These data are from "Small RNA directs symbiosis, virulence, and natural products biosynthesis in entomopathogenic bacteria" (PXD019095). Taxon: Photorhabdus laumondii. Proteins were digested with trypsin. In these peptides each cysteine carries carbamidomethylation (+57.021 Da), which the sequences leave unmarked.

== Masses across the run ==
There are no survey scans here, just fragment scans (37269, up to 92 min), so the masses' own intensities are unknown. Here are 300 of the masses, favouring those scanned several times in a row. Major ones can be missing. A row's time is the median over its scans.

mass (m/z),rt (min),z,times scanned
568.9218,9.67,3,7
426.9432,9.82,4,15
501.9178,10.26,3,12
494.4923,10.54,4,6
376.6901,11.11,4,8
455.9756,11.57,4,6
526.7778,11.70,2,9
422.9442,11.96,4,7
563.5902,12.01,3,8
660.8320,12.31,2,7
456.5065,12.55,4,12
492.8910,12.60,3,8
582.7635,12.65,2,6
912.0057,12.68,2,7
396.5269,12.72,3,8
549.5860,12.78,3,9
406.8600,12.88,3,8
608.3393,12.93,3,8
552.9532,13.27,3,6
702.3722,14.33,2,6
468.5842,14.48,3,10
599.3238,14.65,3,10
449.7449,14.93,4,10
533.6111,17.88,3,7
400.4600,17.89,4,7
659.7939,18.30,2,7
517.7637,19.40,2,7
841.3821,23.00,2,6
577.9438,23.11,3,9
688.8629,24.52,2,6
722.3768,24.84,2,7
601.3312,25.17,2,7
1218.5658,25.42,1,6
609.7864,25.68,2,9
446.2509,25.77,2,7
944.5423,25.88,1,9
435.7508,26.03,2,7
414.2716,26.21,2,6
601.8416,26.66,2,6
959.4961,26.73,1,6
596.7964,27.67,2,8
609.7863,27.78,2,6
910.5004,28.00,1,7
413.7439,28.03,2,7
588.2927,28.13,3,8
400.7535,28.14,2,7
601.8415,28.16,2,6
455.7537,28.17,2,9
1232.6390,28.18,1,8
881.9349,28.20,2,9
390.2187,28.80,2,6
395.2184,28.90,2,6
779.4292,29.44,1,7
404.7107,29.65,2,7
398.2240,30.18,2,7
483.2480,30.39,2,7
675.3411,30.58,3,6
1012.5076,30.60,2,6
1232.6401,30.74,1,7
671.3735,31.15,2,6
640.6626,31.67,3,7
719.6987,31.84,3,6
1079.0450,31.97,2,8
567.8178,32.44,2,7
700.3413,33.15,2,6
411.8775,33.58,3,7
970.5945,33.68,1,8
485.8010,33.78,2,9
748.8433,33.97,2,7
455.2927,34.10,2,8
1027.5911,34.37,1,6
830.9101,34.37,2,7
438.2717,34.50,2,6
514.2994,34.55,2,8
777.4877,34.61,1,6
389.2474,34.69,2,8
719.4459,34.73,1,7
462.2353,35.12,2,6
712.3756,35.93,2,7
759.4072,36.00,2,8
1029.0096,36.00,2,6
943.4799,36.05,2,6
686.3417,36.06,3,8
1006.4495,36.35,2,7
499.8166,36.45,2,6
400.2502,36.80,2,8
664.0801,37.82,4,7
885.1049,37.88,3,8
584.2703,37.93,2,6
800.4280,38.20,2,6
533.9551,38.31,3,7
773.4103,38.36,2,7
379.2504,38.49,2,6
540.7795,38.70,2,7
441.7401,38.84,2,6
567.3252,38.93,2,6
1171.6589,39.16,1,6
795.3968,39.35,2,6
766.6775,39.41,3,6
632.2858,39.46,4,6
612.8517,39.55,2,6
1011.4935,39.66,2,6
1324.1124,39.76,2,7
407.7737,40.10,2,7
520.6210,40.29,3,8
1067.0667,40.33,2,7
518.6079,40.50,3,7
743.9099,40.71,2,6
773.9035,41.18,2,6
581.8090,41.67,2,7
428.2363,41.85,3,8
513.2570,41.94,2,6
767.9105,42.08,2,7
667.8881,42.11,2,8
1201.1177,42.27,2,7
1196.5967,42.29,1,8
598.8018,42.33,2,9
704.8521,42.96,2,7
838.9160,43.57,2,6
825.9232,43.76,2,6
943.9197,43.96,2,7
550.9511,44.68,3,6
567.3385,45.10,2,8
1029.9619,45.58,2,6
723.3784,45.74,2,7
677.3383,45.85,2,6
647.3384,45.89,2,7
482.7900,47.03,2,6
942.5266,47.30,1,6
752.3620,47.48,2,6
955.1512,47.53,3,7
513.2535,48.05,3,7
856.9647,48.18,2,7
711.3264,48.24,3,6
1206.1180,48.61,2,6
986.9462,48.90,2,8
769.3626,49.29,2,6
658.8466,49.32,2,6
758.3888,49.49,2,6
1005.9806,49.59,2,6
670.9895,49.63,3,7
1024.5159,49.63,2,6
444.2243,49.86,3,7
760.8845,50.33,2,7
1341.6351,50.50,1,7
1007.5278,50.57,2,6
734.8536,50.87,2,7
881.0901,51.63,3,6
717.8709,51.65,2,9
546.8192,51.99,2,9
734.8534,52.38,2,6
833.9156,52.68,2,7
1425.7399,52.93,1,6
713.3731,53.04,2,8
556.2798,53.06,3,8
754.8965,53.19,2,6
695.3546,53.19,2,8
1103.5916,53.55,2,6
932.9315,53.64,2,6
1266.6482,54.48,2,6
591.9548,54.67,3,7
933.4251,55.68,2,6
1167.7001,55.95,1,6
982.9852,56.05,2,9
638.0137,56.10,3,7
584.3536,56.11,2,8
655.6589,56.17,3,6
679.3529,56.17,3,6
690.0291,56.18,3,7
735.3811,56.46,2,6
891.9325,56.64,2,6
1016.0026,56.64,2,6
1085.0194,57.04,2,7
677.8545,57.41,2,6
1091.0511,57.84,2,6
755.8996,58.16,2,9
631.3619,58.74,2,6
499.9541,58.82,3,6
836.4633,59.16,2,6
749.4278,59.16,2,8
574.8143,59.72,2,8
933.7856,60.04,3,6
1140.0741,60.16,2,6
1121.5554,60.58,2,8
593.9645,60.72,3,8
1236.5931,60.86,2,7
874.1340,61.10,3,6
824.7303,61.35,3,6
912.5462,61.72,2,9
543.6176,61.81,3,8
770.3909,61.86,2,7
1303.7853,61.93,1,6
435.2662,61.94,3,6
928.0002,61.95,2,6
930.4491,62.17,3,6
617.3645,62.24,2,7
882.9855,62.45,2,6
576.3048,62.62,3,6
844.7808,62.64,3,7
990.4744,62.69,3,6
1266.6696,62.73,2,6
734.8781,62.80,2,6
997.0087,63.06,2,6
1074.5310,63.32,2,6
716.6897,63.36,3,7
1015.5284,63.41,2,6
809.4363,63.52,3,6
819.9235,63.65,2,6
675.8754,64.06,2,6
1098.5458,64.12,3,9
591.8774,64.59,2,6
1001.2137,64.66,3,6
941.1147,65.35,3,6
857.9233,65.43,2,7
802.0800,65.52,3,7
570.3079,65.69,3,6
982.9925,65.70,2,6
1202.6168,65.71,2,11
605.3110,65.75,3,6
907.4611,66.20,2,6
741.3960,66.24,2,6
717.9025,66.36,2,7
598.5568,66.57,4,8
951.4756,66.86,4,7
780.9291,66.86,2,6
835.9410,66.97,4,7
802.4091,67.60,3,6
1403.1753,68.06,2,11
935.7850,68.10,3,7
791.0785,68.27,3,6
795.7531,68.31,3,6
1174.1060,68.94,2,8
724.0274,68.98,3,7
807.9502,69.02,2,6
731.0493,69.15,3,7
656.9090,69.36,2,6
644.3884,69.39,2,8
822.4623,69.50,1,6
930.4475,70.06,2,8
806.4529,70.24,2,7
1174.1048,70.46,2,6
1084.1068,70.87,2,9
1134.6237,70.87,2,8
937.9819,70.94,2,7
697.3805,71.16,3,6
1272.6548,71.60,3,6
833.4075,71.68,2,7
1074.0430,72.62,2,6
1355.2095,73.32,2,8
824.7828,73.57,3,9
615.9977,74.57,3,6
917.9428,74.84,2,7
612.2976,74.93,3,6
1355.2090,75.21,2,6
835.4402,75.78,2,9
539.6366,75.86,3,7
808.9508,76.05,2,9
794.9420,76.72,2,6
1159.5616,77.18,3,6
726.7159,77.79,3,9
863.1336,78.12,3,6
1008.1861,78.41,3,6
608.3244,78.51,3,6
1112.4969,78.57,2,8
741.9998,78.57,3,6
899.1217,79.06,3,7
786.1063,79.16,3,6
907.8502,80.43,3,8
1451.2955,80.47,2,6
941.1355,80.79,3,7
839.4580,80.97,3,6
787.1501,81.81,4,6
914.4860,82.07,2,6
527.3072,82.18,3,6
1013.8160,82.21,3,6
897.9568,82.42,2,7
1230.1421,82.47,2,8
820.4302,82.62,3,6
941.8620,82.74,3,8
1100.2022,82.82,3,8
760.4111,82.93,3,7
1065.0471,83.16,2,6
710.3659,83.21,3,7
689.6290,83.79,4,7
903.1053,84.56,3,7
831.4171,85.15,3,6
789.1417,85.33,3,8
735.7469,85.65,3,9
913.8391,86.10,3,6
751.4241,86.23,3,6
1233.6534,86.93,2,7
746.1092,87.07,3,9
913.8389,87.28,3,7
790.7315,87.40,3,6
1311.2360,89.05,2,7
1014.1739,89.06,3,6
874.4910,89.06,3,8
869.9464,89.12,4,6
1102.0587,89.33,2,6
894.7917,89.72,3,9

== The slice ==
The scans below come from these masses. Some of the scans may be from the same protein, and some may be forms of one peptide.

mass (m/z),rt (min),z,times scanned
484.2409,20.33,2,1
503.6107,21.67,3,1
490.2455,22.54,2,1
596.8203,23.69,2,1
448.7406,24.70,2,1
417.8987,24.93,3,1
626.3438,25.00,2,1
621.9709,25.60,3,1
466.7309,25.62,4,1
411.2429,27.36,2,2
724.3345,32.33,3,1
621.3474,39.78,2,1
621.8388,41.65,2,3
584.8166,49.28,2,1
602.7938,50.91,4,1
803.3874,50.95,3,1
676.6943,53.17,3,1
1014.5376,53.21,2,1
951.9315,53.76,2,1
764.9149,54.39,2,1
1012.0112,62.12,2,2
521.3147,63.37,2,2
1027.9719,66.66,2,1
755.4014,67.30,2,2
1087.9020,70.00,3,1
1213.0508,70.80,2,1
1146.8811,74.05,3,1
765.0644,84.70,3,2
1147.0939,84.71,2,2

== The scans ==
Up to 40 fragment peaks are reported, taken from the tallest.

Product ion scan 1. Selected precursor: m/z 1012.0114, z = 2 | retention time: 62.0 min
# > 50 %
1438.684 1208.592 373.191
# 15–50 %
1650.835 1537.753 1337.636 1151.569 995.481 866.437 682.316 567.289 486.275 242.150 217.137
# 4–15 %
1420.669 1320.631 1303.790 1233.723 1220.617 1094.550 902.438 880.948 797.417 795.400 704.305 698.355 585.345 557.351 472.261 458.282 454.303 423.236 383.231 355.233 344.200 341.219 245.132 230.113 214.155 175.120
Sequence: MLQLVTEGGVEAIDGSFTR (prob. 99%)
Fragment ions: 1438.684 y14; 373.191 b3; 1208.592 y12; 567.289 y5; 486.275 b4; 1537.753 y15; 1337.636 y13; 995.481 y9; 242.150 int. LQ; 1151.569 y11; 866.437 y8; 682.316 y6; 217.137 a2; 1650.835 y16; 585.345 b5; 245.132 b2; 341.219 int. QLV; 795.400 y7; 1094.550 y10; 458.282 a4; 355.233 int. LQL; 557.351 a5; 175.120 y1; 214.155 int. LQ-28; 1420.669 y14-18; 423.236 y3; 880.948 y17-18(2+); 454.303 int. LQLV; 797.417 b7-18

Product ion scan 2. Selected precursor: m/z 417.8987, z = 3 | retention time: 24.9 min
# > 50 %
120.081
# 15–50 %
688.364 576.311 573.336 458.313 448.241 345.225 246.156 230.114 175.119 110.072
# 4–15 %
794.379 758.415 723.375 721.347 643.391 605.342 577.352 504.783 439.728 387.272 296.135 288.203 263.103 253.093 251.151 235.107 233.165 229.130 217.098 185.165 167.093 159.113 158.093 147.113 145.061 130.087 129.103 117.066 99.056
Sequence: GSVLHDANLVAR (prob. 99%)
Fragment ions: 246.156 y2; 345.225 y3; 175.119 y1; 448.241 y8(2+); 458.313 y4; 110.072 H immonium; 758.415 y7; 117.066 a2; 794.379 b8; 145.061 b2; 439.728 y8-17(2+); 251.151 int. LH; 504.783 y9(2+); 643.391 y6; 253.093 int. HD; 229.130 y2-17; 158.093 y1-17

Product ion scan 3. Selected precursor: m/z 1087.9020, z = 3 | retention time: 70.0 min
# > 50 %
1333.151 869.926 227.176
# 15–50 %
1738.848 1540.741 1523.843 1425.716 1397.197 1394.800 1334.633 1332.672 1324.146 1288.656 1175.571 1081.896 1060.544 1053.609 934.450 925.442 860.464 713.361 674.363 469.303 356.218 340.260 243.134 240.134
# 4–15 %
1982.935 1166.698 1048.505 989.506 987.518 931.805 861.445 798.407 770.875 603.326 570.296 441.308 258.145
Sequence: unidentified
Several fragments fit a peptide of similar m/z: LLLEKPDMLLLDEPTNHLDAESVAWLER/3 at m/z 1087.57, with 227.176 b2; 340.260 b3; 469.303 b4; 603.326 y4; 674.363 y5; 860.464 y7; 989.506 y8; 1053.609 b9; 1060.544 y9; 1166.698 b10; 1175.571 y10; 1288.656 y11; 1394.800 b12; 1425.716 y12; 1523.843 b13

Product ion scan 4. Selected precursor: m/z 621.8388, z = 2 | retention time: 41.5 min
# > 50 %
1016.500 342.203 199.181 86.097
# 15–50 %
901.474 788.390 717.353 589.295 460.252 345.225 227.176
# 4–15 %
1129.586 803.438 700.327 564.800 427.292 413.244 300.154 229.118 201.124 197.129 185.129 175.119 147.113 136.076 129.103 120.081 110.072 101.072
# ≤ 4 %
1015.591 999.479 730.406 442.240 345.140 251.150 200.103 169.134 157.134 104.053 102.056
Sequence: LLDLAQEN[Deamidated]GLR (prob. 99%)
Fragment ions: 86.097 L/I immonium; 199.181 a2; 1016.500 y9; 342.203 b3; 788.390 y7; 345.225 y3; 227.176 b2; 717.353 y6; 901.474 y8; 460.252 y4; 589.295 y5; 175.119 y1; 229.118 int. LD; 201.124 int. LD-28; 300.154 int. DLA; 413.244 int. LDLA; 1129.586 y10; 700.327 y6-17; 185.129 int. LA; 101.072 Q immonium; 200.103 int. AQ; 442.240 y8-18(2+); 999.479 y9-17; 102.056 E immonium; 157.134 int. LA-28

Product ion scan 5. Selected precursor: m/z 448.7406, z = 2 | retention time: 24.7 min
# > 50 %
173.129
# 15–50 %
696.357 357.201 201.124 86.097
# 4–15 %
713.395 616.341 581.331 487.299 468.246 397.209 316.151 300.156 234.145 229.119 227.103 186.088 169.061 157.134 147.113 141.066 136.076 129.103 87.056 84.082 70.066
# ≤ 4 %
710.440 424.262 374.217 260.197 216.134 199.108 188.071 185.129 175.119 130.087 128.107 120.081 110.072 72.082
Sequence: SIDLAYSK (prob. 99%)
Fragment ions: 173.129 a2; 86.097 L/I immonium; 696.357 y6; 201.124 b2; 300.156 int. DLA; 234.145 y2; 157.134 int. LA-28; 147.113 y1; 397.209 y3; 229.119 int. ID; 136.076 Y immonium; 468.246 y4; 129.103 y1-18; 581.331 y5; 316.151 b3; 84.082 K-17 immonium; 185.129 int. LA; 216.134 y2-18; 130.087 y1-17

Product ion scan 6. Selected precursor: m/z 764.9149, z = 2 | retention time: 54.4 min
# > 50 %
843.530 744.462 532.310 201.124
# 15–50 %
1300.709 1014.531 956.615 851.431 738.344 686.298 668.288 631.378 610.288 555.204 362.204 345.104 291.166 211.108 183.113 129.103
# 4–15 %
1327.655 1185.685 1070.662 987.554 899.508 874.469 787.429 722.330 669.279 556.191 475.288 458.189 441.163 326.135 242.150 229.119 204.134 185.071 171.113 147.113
Sequence: EVDDNLVLVGLAGSK (prob. 99%)
Fragment ions: 744.462 y8; 843.530 y9; 532.310 y6; 201.124 a2; 631.378 y7; 362.204 y4; 668.288 b6-18; 1300.709 y13; 956.615 y10; 291.166 y3; 345.104 int. DDN; 129.103 y1-18; 686.298 b6; 555.204 b5-18; 211.108 b2-18; 229.119 b2; 669.279 b6-17; 326.135 b3-18; 556.191 b5-17; 458.189 int. DDNL; 441.163 b4-18; 147.113 y1; 1070.662 y11; 171.113 int. GL; 1185.685 y12; 242.150 int. GLA; 475.288 y5
Probably co-isolated: KMILDQGIDPSELLQTM[Oxidation]SAGK/3 at m/z 764.39, with 204.134 y2; 610.288 y6; 738.344 y7; 851.431 y8; 899.508 b8; 1014.531 b9; 1327.655 b12

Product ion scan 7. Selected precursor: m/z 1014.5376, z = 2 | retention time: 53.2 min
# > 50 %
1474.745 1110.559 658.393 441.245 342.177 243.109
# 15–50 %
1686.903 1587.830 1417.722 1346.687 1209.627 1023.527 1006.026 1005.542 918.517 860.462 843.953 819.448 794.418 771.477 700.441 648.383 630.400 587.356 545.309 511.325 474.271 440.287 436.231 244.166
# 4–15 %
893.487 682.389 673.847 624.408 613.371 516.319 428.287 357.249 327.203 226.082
Sequence: NQVVIGAHVSYPDLVGFGR (prob. 99%)
Fragment ions: 342.177 b3; 243.109 b2; 1474.745 y14; 1110.559 y10; 441.245 b4; 1346.687 y12; 648.383 y6; 860.462 y8; 1587.830 y15; 1209.627 y11; 819.448 b8; 918.517 b9; 1686.903 y16; 1006.026 precursor-17(2+); 843.953 y16(2+); 1417.722 y13; 436.231 y4; 794.418 y15(2+); 440.287 int. QVVI; 1023.527 y9; 1005.542 b10; 893.487 y17(2+); 226.082 b2-17; 673.847 y12(2+); 682.389 b7; 327.203 int. QVV

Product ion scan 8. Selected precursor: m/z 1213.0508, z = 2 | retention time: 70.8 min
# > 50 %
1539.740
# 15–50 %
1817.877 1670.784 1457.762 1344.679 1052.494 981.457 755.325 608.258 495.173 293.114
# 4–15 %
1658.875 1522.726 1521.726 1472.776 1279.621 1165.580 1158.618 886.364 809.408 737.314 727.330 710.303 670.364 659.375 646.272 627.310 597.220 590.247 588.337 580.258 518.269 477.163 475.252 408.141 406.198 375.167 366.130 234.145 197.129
Sequence: SDYELFMPYNLAGDTEMTLSK (prob. 99%)
Fragment ions: 1539.740 y14; 608.258 b5; 495.173 b4; 1670.784 y15; 755.325 b6; 981.457 y9; 1052.494 y10; 293.114 int. YE; 809.408 y7; 406.198 int. YEL; 366.130 b3; 737.314 b6-18; 1279.621 y12; 590.247 b5-18; 886.364 b7; 1165.580 y11; 1522.726 y14-18+i; 727.330 a6; 234.145 y2; 477.163 b4-18; 580.258 a5; 1521.726 y14-18; 408.141 int. DYE; 375.167 int. PYN
Probably co-isolated: LSVPVICTVIGEGGSGGALAIGVGDK/2 at m/z 1213.65, with 475.252 y5; 588.337 y6; 659.375 y7; 1158.618 y14; 1344.679 y16; 1457.762 y17

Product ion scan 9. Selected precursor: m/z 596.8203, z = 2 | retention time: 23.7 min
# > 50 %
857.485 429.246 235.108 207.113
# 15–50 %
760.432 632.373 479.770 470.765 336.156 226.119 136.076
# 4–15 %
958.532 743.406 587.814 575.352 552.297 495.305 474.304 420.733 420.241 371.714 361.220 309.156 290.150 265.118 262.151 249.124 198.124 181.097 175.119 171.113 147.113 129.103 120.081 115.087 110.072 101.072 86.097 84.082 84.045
Sequence: AYTPQGTLVSR (prob. 99%)
Fragment ions: 429.246 y8(2+); 857.485 y8; 235.108 b2; 207.113 a2; 632.373 y6; 470.765 y9-18(2+); 760.432 y7; 136.076 Y immonium; 479.770 y9(2+); 336.156 b3; 226.119 int. PQ; 420.733 y8-17(2+); 958.532 y9; 86.097 L/I immonium; 262.151 y2; 84.045 Q-17 immonium; 101.072 Q immonium; 371.714 y7-18(2+); 175.119 y1; 265.118 int. YT; 361.220 y3; 420.241 y8-18(2+); 587.814 precursor-18(2+); 474.304 y4; 743.406 y7-17; 198.124 int. PQ-28; 575.352 y5; 552.297 y10-18(2+)

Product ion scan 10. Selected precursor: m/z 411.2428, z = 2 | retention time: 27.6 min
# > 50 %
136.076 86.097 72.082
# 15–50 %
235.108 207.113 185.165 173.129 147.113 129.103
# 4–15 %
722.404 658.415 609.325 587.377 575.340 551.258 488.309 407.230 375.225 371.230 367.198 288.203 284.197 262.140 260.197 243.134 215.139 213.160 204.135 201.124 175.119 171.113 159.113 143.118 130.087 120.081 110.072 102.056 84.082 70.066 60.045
Sequence: YAVILDK (prob. 99%)
Fragment ions: 86.097 L/I immonium; 136.076 Y immonium; 72.082 V immonium; 207.113 a2; 129.103 y1-18; 185.165 int. VI-28; 147.113 y1; 235.108 b2; 375.225 y3; 262.140 y2; 587.377 y5; 488.309 y4; 84.082 K-17 immonium; 658.415 y6; 213.160 int. VI; 130.087 y1-17; 143.118 int. AV-28; 171.113 int. AV; 284.197 int. AVI

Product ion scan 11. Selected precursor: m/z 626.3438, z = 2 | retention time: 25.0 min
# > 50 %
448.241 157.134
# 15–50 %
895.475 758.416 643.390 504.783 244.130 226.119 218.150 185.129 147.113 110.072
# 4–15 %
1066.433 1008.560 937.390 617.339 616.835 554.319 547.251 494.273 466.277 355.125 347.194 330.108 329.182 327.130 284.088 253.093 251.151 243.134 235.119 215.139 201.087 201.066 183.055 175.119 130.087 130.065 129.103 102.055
Same neutral mass as scan 2, in a different charge state and at about the same time. The peaks in common include scan 2's y1, y6, y7, y8(2+) and y9(2+).
Sequence: GSVLHDANLVAR (prob. 99%)
Fragment ions: 448.241 y8(2+); 895.475 y8; 758.416 y7; 226.119 b3-18; 110.072 H immonium; 244.130 b3; 643.390 y6; 504.783 y9(2+); 617.339 precursor-18(2+); 1008.560 y9; 175.119 y1; 466.277 a5; 494.273 b5; 251.151 int. LH; 253.093 int. HD; 554.319 y10(2+)

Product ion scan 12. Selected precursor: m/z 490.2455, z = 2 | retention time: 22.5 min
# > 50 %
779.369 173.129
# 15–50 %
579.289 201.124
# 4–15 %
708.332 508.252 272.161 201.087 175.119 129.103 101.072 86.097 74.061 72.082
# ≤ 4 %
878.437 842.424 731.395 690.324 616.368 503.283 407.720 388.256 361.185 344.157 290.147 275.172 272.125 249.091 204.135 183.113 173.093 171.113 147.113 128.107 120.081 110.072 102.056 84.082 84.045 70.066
Sequence: TVAEAFADR (prob. 99%)
Fragment ions: 173.129 a2; 779.369 y7; 201.124 b2; 579.289 y5; 175.119 y1; 708.332 y6; 72.082 V immonium; 508.252 y4; 201.087 int. AE; 74.061 a1; 272.161 b3; 84.045 E-18 immonium; 361.185 y3; 173.093 int. AE-28; 272.125 int. AEA; 344.157 y3-17; 171.113 int. VA; 120.081 F immonium; 183.113 b2-18; 878.437 y8; 102.056 E immonium; 290.147 y2

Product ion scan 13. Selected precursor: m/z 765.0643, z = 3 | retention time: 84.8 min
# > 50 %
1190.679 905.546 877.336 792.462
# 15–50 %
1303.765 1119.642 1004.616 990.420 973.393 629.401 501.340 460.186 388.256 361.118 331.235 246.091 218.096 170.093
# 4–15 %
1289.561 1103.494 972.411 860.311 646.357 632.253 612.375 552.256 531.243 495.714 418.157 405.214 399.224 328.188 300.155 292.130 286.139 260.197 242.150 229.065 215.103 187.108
Sequence: NMDVSSNELIADVIYQIGALK (prob. 99%)
Fragment ions: 792.462 y7; 905.546 y8; 1190.679 y11; 877.336 b8; 1119.642 y10; 388.256 y4; 990.420 b9; 246.091 b2; 361.118 b3; 501.340 y5; 218.096 a2; 629.401 y6; 1004.616 y9; 1303.765 y12; 331.235 y3; 973.393 b9-17; 460.186 b4; 300.155 int. IAD; 860.311 b8-17; 612.375 y6-17; 1289.561 b12; 292.130 int. YQ; 187.108 int. VS; 260.197 y2; 405.214 int. IYQ; 286.139 int. ADV; 1103.494 b10; 972.411 b9-18; 242.150 int. QI; 418.157 int. SSNE; 215.103 int. DV; 229.065 b2-17; 399.224 int. IADV; 328.188 int. DVI

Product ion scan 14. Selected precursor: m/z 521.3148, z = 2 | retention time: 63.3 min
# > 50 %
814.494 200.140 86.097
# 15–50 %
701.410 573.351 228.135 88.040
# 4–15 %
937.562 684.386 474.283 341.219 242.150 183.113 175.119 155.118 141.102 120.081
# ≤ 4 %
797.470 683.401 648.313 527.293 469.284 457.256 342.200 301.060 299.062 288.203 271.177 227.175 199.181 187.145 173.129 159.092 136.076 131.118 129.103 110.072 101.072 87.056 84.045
Sequence: NILQVWLR (prob. 99%)
Fragment ions: 200.140 a2; 814.494 y6; 86.097 L/I immonium; 228.135 b2; 701.410 y5; 573.351 y4; 175.119 y1; 474.283 y3; 341.219 b3; 242.150 int. LQ; 684.386 y5-17; 288.203 y2; 199.181 int. IL-28; 87.056 a1; 457.256 y3-17; 101.072 Q immonium; 271.177 y2-17; 797.470 y6-17; 227.175 int. IL; 527.293 int. LQVW; 84.045 Q-17 immonium; 159.092 W immonium

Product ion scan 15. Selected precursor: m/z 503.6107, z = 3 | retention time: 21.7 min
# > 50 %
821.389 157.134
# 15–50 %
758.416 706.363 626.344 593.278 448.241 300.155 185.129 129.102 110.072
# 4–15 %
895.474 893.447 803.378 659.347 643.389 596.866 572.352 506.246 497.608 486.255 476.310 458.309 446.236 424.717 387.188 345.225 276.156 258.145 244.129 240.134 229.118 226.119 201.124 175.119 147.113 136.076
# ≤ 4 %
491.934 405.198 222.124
Against scan 2, this peptide measures about 257.14 Da heavier. The peaks in common include scan 2's y1, y3, y4, y6, y7 and y8(2+).
Sequence: EKGSVLHDANLVAR (prob. 99%)
Fragment ions: 626.344 y12(2+); 110.072 H immonium; 758.416 y7; 448.241 y8(2+); 497.608 precursor-18(3+); 240.134 b2-18; 643.389 y6; 895.474 y8; 175.119 y1; 226.119 int. GSV-18; 424.717 b8-18(2+); 572.352 y5; 345.225 y3; 258.145 b2; 659.347 b13-17(2+); 244.129 int. GSV; 458.309 y4
Probably co-isolated: ALDLSTEEK/2 at m/z 503.26, with 147.113 y1; 185.129 b2; 276.156 y2; 300.155 b3; 405.198 y3; 506.246 y4; 593.278 y5; 706.363 y6; 821.389 y7

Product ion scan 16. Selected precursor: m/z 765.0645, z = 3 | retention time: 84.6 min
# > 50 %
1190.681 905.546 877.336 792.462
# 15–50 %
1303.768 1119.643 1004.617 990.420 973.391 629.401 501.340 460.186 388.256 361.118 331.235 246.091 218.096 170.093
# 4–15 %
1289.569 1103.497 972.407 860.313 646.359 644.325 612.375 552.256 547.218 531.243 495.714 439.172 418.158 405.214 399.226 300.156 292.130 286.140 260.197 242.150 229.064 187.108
The same precursor as scan 13 and at about the same time. The peaks in common include scan 13's y5, y6, y7, y8, y9, y10, y11 and y12.
Sequence: NMDVSSNELIADVIYQIGALK (prob. 99%)
Fragment ions: 792.462 y7; 905.546 y8; 1190.681 y11; 877.336 b8; 1119.643 y10; 388.256 y4; 990.420 b9; 246.091 b2; 501.340 y5; 361.118 b3; 629.401 y6; 218.096 a2; 331.235 y3; 1004.617 y9; 460.186 b4; 1303.768 y12; 973.391 b9-17; 300.156 int. IAD; 292.130 int. YQ; 860.313 b8-17; 260.197 y2; 1289.569 b12; 612.375 y6-17; 286.140 int. ADV; 405.214 int. IYQ; 187.108 int. VS; 1103.497 b10; 242.150 int. QI; 418.158 int. SSNE; 399.226 int. IADV; 972.407 b9-18; 547.218 b5; 229.064 b2-17

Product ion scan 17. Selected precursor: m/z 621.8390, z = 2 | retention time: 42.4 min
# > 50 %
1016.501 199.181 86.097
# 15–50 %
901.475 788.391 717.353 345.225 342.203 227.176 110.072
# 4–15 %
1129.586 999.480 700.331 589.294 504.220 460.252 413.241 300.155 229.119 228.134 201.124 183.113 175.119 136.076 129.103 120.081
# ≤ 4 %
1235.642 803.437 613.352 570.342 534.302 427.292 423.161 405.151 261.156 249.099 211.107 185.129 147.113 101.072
Same precursor as scan 4. The peaks in common include scan 4's y3, y4, y5, y6, y7, y8, y9 and y10.
Sequence: LLDLAQEN[Deamidated]GLR (prob. 99%)
Fragment ions: 86.097 L/I immonium; 199.181 a2; 1016.501 y9; 342.203 b3; 788.391 y7; 227.176 b2; 345.225 y3; 717.353 y6; 901.475 y8; 175.119 y1; 589.294 y5; 229.119 int. LD; 201.124 int. LD-28; 1129.586 y10; 460.252 y4; 300.155 int. DLA; 413.241 int. LDLA; 700.331 y6-17; 999.480 y9-17; 185.129 int. LA; 101.072 Q immonium

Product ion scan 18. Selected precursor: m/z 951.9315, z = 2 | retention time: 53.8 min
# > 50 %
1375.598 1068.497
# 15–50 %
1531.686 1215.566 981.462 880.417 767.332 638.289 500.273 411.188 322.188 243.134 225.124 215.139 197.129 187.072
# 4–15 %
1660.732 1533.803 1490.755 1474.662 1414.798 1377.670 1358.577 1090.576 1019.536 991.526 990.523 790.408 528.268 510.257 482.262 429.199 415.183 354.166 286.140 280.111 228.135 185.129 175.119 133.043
Sequence: ELEGVCFSTLESNDFR (prob. 99%)
Fragment ions: 1375.598 y11; 1068.497 y9; 1215.566 y10; 322.188 y2; 767.332 y6; 215.139 a2; 638.289 y5; 981.462 y8; 1531.686 y13; 411.188 b4-18; 225.124 b2-18; 880.417 y7; 187.072 int. EG; 243.134 b2; 500.273 a5; 510.257 b5-18; 429.199 b4; 354.166 b3-18; 175.119 y1; 1358.577 y11-17; 1474.662 y12; 528.268 b5; 286.140 int. EGV; 1660.732 y14; 133.043 C(cam) immonium

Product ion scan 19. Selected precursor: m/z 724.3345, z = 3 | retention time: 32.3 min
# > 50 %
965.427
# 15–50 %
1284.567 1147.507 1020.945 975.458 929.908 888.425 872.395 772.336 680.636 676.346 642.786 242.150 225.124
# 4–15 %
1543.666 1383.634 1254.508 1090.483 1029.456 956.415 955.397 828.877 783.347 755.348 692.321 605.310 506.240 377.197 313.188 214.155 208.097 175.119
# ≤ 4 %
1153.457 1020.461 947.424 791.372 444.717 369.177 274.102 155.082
Sequence: IQADSICVHGDSPDAVEMAR (prob. 99%)
Fragment ions: 965.427 y18(2+); 242.150 b2; 1147.507 y11; 1284.567 y12; 1020.945 y19-17(2+); 642.786 y12(2+); 772.336 y14(2+); 929.908 y17(2+); 872.395 y16(2+); 975.458 y9; 225.124 b2-17; 676.346 y6; 888.425 y8; 506.240 y4; 828.877 y15(2+); 956.415 y18-18(2+); 1029.456 y19(2+); 1090.483 y10; 1383.634 y13; 313.188 b3; 377.197 y3; 692.321 y13(2+); 1543.666 y14; 175.119 y1; 605.310 y5; 214.155 a2; 791.372 y7; 274.102 int. ADS; 444.717 y8(2+)

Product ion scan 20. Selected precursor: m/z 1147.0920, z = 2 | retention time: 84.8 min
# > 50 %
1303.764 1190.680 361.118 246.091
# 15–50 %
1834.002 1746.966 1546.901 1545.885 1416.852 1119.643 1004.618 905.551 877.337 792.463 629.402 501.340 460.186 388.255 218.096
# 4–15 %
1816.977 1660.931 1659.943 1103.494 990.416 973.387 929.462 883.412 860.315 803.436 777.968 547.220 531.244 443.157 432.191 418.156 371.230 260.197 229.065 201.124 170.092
Same neutral mass as scan 13, in a different charge state and at about the same time. The peaks in common include scan 13's y5, y6, y7, y8, y9, y10, y11 and y12.
Sequence: NMDVSSNELIADVIYQIGALK (prob. 99%)
Fragment ions: 1190.680 y11; 361.118 b3; 246.091 b2; 1303.764 y12; 792.463 y7; 388.255 y4; 1834.002 y17; 1119.643 y10; 1416.852 y13; 501.340 y5; 905.551 y8; 460.186 b4; 1004.618 y9; 877.337 b8; 1746.966 y16; 629.402 y6; 218.096 a2; 1546.901 y14+i; 1545.885 y14; 1660.931 y15+i; 860.315 b8-17; 1659.943 y15; 973.387 b9-17; 990.416 b9; 432.191 a4; 229.065 b2-17; 547.220 b5; 260.197 y2; 371.230 y4-17; 1103.494 b10; 418.156 int. SSNE; 443.157 b4-17; 1816.977 y17-17

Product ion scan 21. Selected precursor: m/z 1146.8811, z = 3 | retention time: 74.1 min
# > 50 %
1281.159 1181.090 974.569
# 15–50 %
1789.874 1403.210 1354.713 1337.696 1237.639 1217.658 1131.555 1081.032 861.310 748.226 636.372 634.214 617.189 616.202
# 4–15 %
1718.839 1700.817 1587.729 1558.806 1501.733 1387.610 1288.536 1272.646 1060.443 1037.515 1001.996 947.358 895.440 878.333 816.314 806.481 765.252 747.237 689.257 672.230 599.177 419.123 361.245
Sequence: MGDDNTMLSIVTSANVACGFHAGDPAGIFQTLK (prob. 99%)
Fragment ions: 974.569 y9; 1281.159 y25(2+); 1181.090 y23(2+); 1131.555 y22(2+); 1337.696 y26(2+); 1237.639 y24(2+); 1217.658 y12; 636.372 y5; 1081.032 y21(2+); 617.189 b6-17; 1354.713 y13; 748.226 b7-17; 1789.874 y17; 861.310 b8-17; 1403.210 y27(2+); 634.214 b6; 616.202 b6-18; 1037.515 y20(2+); 947.358 b9-18; 361.245 y3; 1718.839 y16; 1001.996 y19(2+); 419.123 b4; 895.440 y17(2+); 1558.806 y15; 1060.443 b10-18; 765.252 b7; 806.481 y7; 878.333 b8; 1700.817 y16-18

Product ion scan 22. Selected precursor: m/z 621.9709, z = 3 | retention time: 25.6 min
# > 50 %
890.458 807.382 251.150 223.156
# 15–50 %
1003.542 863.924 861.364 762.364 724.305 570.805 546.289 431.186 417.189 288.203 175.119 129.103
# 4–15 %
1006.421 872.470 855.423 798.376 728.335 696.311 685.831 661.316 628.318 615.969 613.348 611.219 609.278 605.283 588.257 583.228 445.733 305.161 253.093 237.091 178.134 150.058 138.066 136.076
Sequence: HIGWDDHIKTDEEIR (prob. 99%)
Fragment ions: 223.156 a2; 807.382 y13(2+); 890.458 y7; 251.150 b2; 762.364 y6; 724.305 b6; 288.203 y2; 863.924 y14(2+); 431.186 b7(2+); 570.805 y9(2+); 175.119 y1; 546.289 y4; 1003.542 y8; 861.364 b7; 798.376 y13-18(2+); 628.318 y10(2+); 661.316 y5; 696.311 a6; 609.278 b5; 615.969 precursor-18(3+); 253.093 int. DH; 445.733 y7(2+); 685.831 y11(2+)

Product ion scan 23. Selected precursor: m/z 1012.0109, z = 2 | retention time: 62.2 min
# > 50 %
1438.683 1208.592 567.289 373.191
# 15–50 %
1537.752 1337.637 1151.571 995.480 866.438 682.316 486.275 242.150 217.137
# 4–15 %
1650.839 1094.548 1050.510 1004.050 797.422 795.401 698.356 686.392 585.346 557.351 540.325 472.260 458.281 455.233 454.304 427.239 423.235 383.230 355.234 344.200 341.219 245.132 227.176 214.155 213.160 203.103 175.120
The same precursor as scan 1 and at about the same time. Shared peaks include scan 1's y9, y10, y11, y12, y13, y14, y15 and y16.
Sequence: MLQLVTEGGVEAIDGSFTR (prob. 99%)
Fragment ions: 1438.683 y14; 373.191 b3; 1208.592 y12; 567.289 y5; 486.275 b4; 1537.752 y15; 1337.637 y13; 995.480 y9; 242.150 int. LQ; 1151.571 y11; 866.438 y8; 682.316 y6; 217.137 a2; 1650.839 y16; 585.346 b5; 245.132 b2; 795.401 y7; 341.219 int. QLV; 1094.548 y10; 355.234 int. LQL; 458.281 a4; 175.120 y1; 214.155 int. LQ-28; 557.351 a5; 454.304 int. LQLV; 797.422 b7-18; 213.160 int. LV; 686.392 b6; 423.235 y3

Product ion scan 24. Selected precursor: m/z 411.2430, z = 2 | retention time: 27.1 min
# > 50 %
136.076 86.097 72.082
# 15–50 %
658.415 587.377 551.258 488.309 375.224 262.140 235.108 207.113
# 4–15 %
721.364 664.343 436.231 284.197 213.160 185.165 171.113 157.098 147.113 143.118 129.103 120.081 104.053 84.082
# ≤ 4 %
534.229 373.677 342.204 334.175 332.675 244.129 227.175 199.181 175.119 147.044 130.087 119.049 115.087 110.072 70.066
The same precursor as scan 10 and at about the same time. Shared peaks include that scan's b2, y1, y2, y3, y4, y5 and y6.
Sequence: YAVILDK (prob. 99%)
Fragment ions: 136.076 Y immonium; 86.097 L/I immonium; 72.082 V immonium; 207.113 a2; 235.108 b2; 375.224 y3; 587.377 y5; 262.140 y2; 658.415 y6; 488.309 y4; 147.113 y1; 129.103 y1-18; 213.160 int. VI; 185.165 int. VI-28; 143.118 int. AV-28; 84.082 K-17 immonium; 284.197 int. AVI; 171.113 int. AV; 130.087 y1-17; 334.175 b3; 342.204 int. ILD; 199.181 int. IL-28; 244.129 y2-18; 227.175 int. IL

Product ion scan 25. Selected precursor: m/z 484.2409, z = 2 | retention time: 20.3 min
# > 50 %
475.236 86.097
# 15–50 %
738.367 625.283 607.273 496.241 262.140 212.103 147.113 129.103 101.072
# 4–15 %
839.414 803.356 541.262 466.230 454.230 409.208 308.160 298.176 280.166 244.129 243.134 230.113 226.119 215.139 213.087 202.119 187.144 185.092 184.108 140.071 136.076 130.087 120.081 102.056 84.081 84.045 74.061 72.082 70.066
Sequence: QTIESFDK (prob. 99%)
Fragment ions: 86.097 L/I immonium; 475.236 precursor-18(2+); 496.241 y4; 625.283 y5; 147.113 y1; 262.140 y2; 129.103 y1-18; 738.367 y6; 607.273 y5-18; 212.103 b2-18; 101.072 a1; 84.045 E-18 immonium; 84.081 K-17 immonium; 130.087 y1-17; 120.081 F immonium; 803.356 b7-18; 409.208 y3; 243.134 int. IE; 102.056 E immonium; 213.087 b2-17; 74.061 T immonium; 215.139 int. TI; 454.230 b4-18; 202.119 a2; 230.113 b2; 839.414 y7; 187.144 int. TI-28; 541.262 b5-18; 244.129 y2-18

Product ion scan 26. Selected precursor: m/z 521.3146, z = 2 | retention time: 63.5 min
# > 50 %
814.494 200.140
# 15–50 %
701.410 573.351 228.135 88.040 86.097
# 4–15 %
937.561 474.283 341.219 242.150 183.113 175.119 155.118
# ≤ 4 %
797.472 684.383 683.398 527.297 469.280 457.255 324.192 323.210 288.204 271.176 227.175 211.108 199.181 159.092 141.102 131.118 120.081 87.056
Same precursor as scan 14 and at about the same time. Recurring here: scan 14's b2, b3, y1, y2, y3, y4, y5 and y6.
Sequence: NILQVWLR (prob. 99%)
Fragment ions: 200.140 a2; 814.494 y6; 86.097 L/I immonium; 228.135 b2; 701.410 y5; 573.351 y4; 175.119 y1; 474.283 y3; 341.219 b3; 242.150 int. LQ; 469.280 b4; 457.255 y3-17; 684.383 y5-17; 288.204 y2; 87.056 a1; 271.176 y2-17; 199.181 int. IL-28; 797.472 y6-17; 527.297 int. LQVW; 323.210 b3-18; 159.092 W immonium; 211.108 b2-17; 324.192 b3-17; 227.175 int. IL

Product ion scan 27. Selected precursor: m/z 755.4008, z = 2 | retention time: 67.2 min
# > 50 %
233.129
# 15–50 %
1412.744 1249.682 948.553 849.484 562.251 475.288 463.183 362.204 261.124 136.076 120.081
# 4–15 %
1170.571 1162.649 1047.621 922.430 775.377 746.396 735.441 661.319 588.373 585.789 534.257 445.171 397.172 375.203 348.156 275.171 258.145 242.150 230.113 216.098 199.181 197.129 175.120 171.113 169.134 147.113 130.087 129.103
Sequence: PYSDVVNFLLSQK (prob. 90%)
Fragment ions: 233.129 a2; 1249.682 y11; 261.124 b2; 463.183 b4; 362.204 y3; 136.076 Y immonium; 948.553 y8; 849.484 y7; 475.288 y4; 1412.744 y12; 120.081 F immonium; 562.251 b5; 348.156 b3; 534.257 a5; 147.113 y1; 1162.649 y10; 129.103 y1-18; 588.373 y5; 1047.621 y9; 735.441 y6; 746.396 precursor-18(2+); 445.171 b4-18; 258.145 y2-17; 661.319 b6; 922.430 b8; 130.087 y1-17; 275.171 y2; 216.098 int. SQ; 375.203 int. NFL

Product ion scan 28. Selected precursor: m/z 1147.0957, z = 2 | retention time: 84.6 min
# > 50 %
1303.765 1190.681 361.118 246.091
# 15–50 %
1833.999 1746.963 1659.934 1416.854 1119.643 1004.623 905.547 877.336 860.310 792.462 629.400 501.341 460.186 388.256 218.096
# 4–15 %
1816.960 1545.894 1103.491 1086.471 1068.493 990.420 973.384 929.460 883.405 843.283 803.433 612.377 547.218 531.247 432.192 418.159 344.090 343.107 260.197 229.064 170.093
Same neutral mass as scan 16, in a different charge state and at about the same time. Recurring here: that scan's y5, y6, y7, y8, y9, y10, y11 and y12.
Sequence: NMDVSSNELIADVIYQIGALK (prob. 99%)
Fragment ions: 1190.681 y11; 361.118 b3; 246.091 b2; 1303.765 y12; 792.462 y7; 388.256 y4; 1833.999 y17; 1119.643 y10; 1416.854 y13; 905.547 y8; 501.341 y5; 460.186 b4; 877.336 b8; 629.400 y6; 1746.963 y16; 218.096 a2; 1004.623 y9; 860.310 b8-17; 1659.934 y15; 1545.894 y14; 990.420 b9; 432.192 a4; 547.218 b5; 344.090 b3-17; 229.064 b2-17; 260.197 y2; 418.159 int. SSNE; 612.377 y6-17; 1086.471 b10-17; 343.107 b3-18; 1816.960 y17-17

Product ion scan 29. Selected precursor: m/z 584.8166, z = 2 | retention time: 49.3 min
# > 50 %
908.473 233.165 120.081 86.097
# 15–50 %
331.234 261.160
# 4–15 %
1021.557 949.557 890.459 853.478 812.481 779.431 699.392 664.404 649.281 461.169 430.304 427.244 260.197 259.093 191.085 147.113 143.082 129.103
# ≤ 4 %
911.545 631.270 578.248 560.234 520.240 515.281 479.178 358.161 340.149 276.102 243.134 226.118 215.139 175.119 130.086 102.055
Sequence: FIEDSFVALK (prob. 99%)
Fragment ions: 233.165 a2; 120.081 F immonium; 86.097 L/I immonium; 908.473 y8; 261.160 b2; 331.234 y3; 779.431 y7; 147.113 y1; 664.404 y6; 1021.557 y9; 890.459 y8-18; 260.197 y2; 430.304 y4; 129.103 y1-18; 215.139 int. IE-28; 130.086 y1-17; 479.178 int. EDSF; 243.134 int. IE; 102.055 E immonium
Probably co-isolated: EEVLLPQWR/2 at m/z 585.32, with 175.119 y1; 259.093 b2; 358.161 b3; 699.392 y5; 812.481 y6; 911.545 y7

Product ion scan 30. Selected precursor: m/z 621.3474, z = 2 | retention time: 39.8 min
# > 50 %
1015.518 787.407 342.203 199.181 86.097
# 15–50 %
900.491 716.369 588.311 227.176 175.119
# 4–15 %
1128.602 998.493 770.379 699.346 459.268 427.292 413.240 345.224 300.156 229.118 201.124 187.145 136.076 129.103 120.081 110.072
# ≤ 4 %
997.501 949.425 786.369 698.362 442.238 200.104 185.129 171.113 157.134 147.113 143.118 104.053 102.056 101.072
Against scan 4, this peptide measures about 0.98 Da lighter. The peaks in common include scan 4's b2, b3, y1 and y3. Moved by the same mass: scan 4's y4 to 459.268, y5 to 588.311, y6 to 716.369, y7 to 787.407, y8 to 900.491.
Sequence: LLDLAQENGLR (prob. 99%)
Fragment ions: 86.097 L/I immonium; 1015.518 y9; 199.181 a2; 787.407 y7; 342.203 b3; 716.369 y6; 227.176 b2; 900.491 y8; 588.311 y5; 175.119 y1; 229.118 int. LD; 201.124 int. LD-28; 459.268 y4; 300.156 int. DLA; 413.240 int. LDLA; 1128.602 y10; 345.224 y3; 699.346 y6-17; 998.493 y9-17; 770.379 y7-17; 101.072 Q immonium; 185.129 int. LA; 143.118 int. GL-28; 200.104 int. AQ; 997.501 y9-18; 157.134 int. LA-28; 698.362 y6-18; 442.238 y4-17; 102.056 E immonium; 171.113 int. GL

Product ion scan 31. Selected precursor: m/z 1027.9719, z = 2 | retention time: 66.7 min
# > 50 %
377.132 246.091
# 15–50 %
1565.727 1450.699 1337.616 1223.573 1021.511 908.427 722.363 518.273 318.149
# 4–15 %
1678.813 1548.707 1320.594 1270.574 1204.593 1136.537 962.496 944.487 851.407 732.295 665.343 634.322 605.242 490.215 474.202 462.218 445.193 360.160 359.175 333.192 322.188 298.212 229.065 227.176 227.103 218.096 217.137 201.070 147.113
Sequence: MNMIDLNSDLGEGFGQWK (prob. 99%)
Fragment ions: 246.091 b2; 377.132 b3; 1565.727 y14; 908.427 y8; 1337.616 y12; 722.363 y6; 1223.573 y11; 518.273 y4; 1021.511 y9; 1450.699 y13; 333.192 y2; 605.242 b5; 1136.537 y10; 360.160 int. MID; 1678.813 y15; 474.202 int. NMID; 1548.707 y14-17; 851.407 y7; 1320.594 y12-17; 359.175 int. NMI; 490.215 b4; 665.343 y5; 218.096 a2; 229.065 b2-17; 462.218 a4; 147.113 y1

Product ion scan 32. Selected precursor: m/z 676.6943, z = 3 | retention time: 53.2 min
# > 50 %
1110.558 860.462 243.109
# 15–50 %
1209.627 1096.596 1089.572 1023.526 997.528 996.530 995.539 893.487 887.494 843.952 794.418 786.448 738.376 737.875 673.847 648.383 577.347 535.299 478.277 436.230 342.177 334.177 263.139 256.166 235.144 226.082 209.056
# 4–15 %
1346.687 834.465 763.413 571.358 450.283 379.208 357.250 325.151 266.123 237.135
The same neutral mass as scan 7, at another charge and at about the same time. The peaks in common include that scan's y9, y10, y11, y12, y12(2+), y15(2+), y16(2+) and y17(2+).
Sequence: NQVVIGAHVSYPDLVGFGR (prob. 99%)
Fragment ions: 243.109 b2; 1110.558 y10; 860.462 y8; 843.952 y16(2+); 342.177 b3; 893.487 y17(2+); 226.082 b2-17; 1209.627 y11; 436.230 y4; 648.383 y6; 794.418 y15(2+); 673.847 y12(2+); 1023.526 y9; 535.299 y5; 738.376 y14(2+)+i; 737.875 y14(2+); 379.208 y3; 325.151 b3-17; 1346.687 y12; 763.413 y7; 266.123 int. GAH; 237.135 int. HV

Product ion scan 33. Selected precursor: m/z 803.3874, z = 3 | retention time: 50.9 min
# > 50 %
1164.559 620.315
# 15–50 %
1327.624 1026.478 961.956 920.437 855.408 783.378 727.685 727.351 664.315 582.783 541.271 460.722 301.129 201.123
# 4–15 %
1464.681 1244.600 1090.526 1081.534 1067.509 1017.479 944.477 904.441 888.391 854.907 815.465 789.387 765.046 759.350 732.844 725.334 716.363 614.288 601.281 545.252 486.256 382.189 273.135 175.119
Sequence: DLKEDVMLHYPFHYPSNFR (prob. 99%)
Fragment ions: 1164.559 y9; 620.315 y5; 783.378 y6; 1026.478 y16(2+); 201.123 a2; 727.685 y17(3+)+i; 582.783 y9(2+); 961.956 y15(2+); 920.437 y7; 1327.624 y10; 727.351 y17(3+); 664.315 y10(2+); 541.271 b9(2+); 460.722 y7(2+); 301.129 int. HY; 855.408 y13(2+)+i; 904.441 y14(2+); 944.477 b8; 732.844 y11(2+); 1090.526 y17(2+); 486.256 b4; 854.907 y13(2+); 1244.600 b10; 382.189 int. MLH; 1081.534 b9; 1017.479 y16-18(2+); 789.387 y12(2+); 1067.509 y8; 614.288 b10-17(2+); 545.252 int. MLHY; 765.046 y18(3+); 1464.681 y11; 273.135 int. HY-28; 601.281 b5; 175.119 y1

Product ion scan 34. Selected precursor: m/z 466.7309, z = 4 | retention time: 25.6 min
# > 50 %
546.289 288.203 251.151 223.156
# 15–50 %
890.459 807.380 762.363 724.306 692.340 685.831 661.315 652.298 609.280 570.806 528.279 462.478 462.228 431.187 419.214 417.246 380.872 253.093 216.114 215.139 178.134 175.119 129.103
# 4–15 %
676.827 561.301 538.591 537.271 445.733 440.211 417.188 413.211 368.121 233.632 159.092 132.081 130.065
Same neutral mass as scan 22, at another charge and at about the same time. Shared peaks include scan 22's y4, y5, y6, y7, y7(2+), y9(2+), y11(2+) and y13(2+).
Sequence: HIGWDDHIKTDEEIR (prob. 99%)
Fragment ions: 223.156 a2; 288.203 y2; 251.151 b2; 546.289 y4; 417.246 y3; 175.119 y1; 762.363 y6; 724.306 b6; 661.315 y5; 462.478 precursor-17(4+); 890.459 y7; 807.380 y13(2+); 609.280 b5; 419.214 y10(3+); 685.831 y11(2+); 380.872 y9(3+); 462.228 precursor-18(4+); 253.093 int. DH; 570.806 y9(2+); 431.187 b7(2+); 528.279 y4-18; 445.733 y7(2+); 440.211 b11(3+); 676.827 y11-18(2+); 159.092 W immonium; 538.591 y13(3+); 368.121 int. DDH

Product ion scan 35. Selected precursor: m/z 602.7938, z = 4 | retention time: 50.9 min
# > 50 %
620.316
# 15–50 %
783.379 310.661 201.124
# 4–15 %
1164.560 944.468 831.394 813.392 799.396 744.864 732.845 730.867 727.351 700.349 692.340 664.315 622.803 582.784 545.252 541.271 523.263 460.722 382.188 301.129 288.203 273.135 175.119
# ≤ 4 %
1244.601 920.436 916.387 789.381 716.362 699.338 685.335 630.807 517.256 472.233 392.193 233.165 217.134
The same neutral mass as scan 33, in a different charge state and at about the same time. The peaks in common include scan 33's y7, y7(2+), y9, y9(2+), y10(2+), y11(2+), y12(2+) and y17(3+).
Sequence: DLKEDVMLHYPFHYPSNFR (prob. 99%)
Fragment ions: 620.316 y5; 201.124 a2; 783.379 y6; 310.661 y5(2+); 744.864 b12(2+); 523.263 y4; 1164.560 y9; 664.315 y10(2+); 301.129 int. HY; 582.784 y9(2+); 813.392 b13(2+); 622.803 b10(2+); 541.271 b9(2+); 700.349 b6; 273.135 int. HY-28; 944.468 b8; 545.252 int. MLHY; 732.845 y11(2+); 460.722 y7(2+); 727.351 y17(3+); 175.119 y1; 382.188 int. MLH; 831.394 b7; 1244.601 b10; 920.436 y7; 789.381 y12(2+); 392.193 y6(2+)

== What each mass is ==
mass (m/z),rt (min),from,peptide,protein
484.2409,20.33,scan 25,QTIESFDK,Glycosyltransferase family 2 protein (A0A6L9JIP7)
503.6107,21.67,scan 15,EKGSVLHDANLVAR,pxpA
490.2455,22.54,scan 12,TVAEAFADR,pxpA
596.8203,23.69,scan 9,AYTPQGTLVSR,pxpA
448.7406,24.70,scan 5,SIDLAYSK,Glycosyltransferase family 2 protein (A0A6L9JIP7)
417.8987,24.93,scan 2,GSVLHDANLVAR,pxpA
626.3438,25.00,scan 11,GSVLHDANLVAR,pxpA
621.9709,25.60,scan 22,HIGWDDHIKTDEEIR,Glycosyltransferase family 2 protein (A0A6L9JIP7)
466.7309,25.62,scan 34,HIGWDDHIKTDEEIR,Glycosyltransferase family 2 protein (A0A6L9JIP7)
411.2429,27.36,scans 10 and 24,YAVILDK,Glycosyltransferase family 2 protein (A0A6L9JIP7)
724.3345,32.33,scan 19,IQADSICVHGDSPDAVEMAR,pxpA
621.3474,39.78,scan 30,LLDLAQENGLR,pxpA
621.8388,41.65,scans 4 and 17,LLDLAQEN[Deamidated]GLR,pxpA
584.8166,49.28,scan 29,FIEDSFVALK,Glycosyltransferase family 2 protein (A0A6L9JIP7)
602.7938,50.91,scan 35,DLKEDVMLHYPFHYPSNFR,Glycosyltransferase family 2 protein (A0A6L9JIP7)
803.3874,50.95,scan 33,DLKEDVMLHYPFHYPSNFR,Glycosyltransferase family 2 protein (A0A6L9JIP7)
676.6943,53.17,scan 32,NQVVIGAHVSYPDLVGFGR,pxpA
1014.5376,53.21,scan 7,NQVVIGAHVSYPDLVGFGR,pxpA
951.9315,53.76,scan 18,ELEGVCFSTLESNDFR,Glycosyltransferase family 2 protein (A0A6L9JIP7)
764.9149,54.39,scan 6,EVDDNLVLVGLAGSK,pxpA
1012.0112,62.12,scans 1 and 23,MLQLVTEGGVEAIDGSFTR,pxpA
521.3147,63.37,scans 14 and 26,NILQVWLR,Glycosyltransferase family 2 protein (A0A6L9JIP7)
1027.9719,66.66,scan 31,MNMIDLNSDLGEGFGQWK,pxpA
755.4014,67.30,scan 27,PYSDVVNFLLSQK,dsbA
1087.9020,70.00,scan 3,unassigned,-
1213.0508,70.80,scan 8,SDYELFMPYNLAGDTEMTLSK,Glycosyltransferase family 2 protein (A0A6L9JIP7)
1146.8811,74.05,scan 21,MGDDNTMLSIVTSANVACGFHAGDPAGIFQTLK,pxpA
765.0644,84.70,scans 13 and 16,NMDVSSNELIADVIYQIGALK,pxpA
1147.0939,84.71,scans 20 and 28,NMDVSSNELIADVIYQIGALK,pxpA

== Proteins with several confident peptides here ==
- Scans 1, 2, 4, 6, 7, 9, 11, 12, 13, 15, 16, 17, 19, 20, 21, 23, 28, 30, 31 and 32: 12 peptides of 5-oxoprolinase subunit A (pxpA, Q7MZI3). These scans cover residues 1-51, 56-74, 76-96, 135-180, 182-195 and 197-235 of its 252 residues.
- Scans 5, 8, 10, 14, 18, 22, 24, 25, 26, 29, 33, 34 and 35: 9 peptides of Glycosyltransferase family 2 protein (GPY51_10495, A0A6L9JIP7). These scans cover residues 24-31, 77-84, 104-113, 117-159, 173-193, 201-207 and 212-226 of its 256 residues.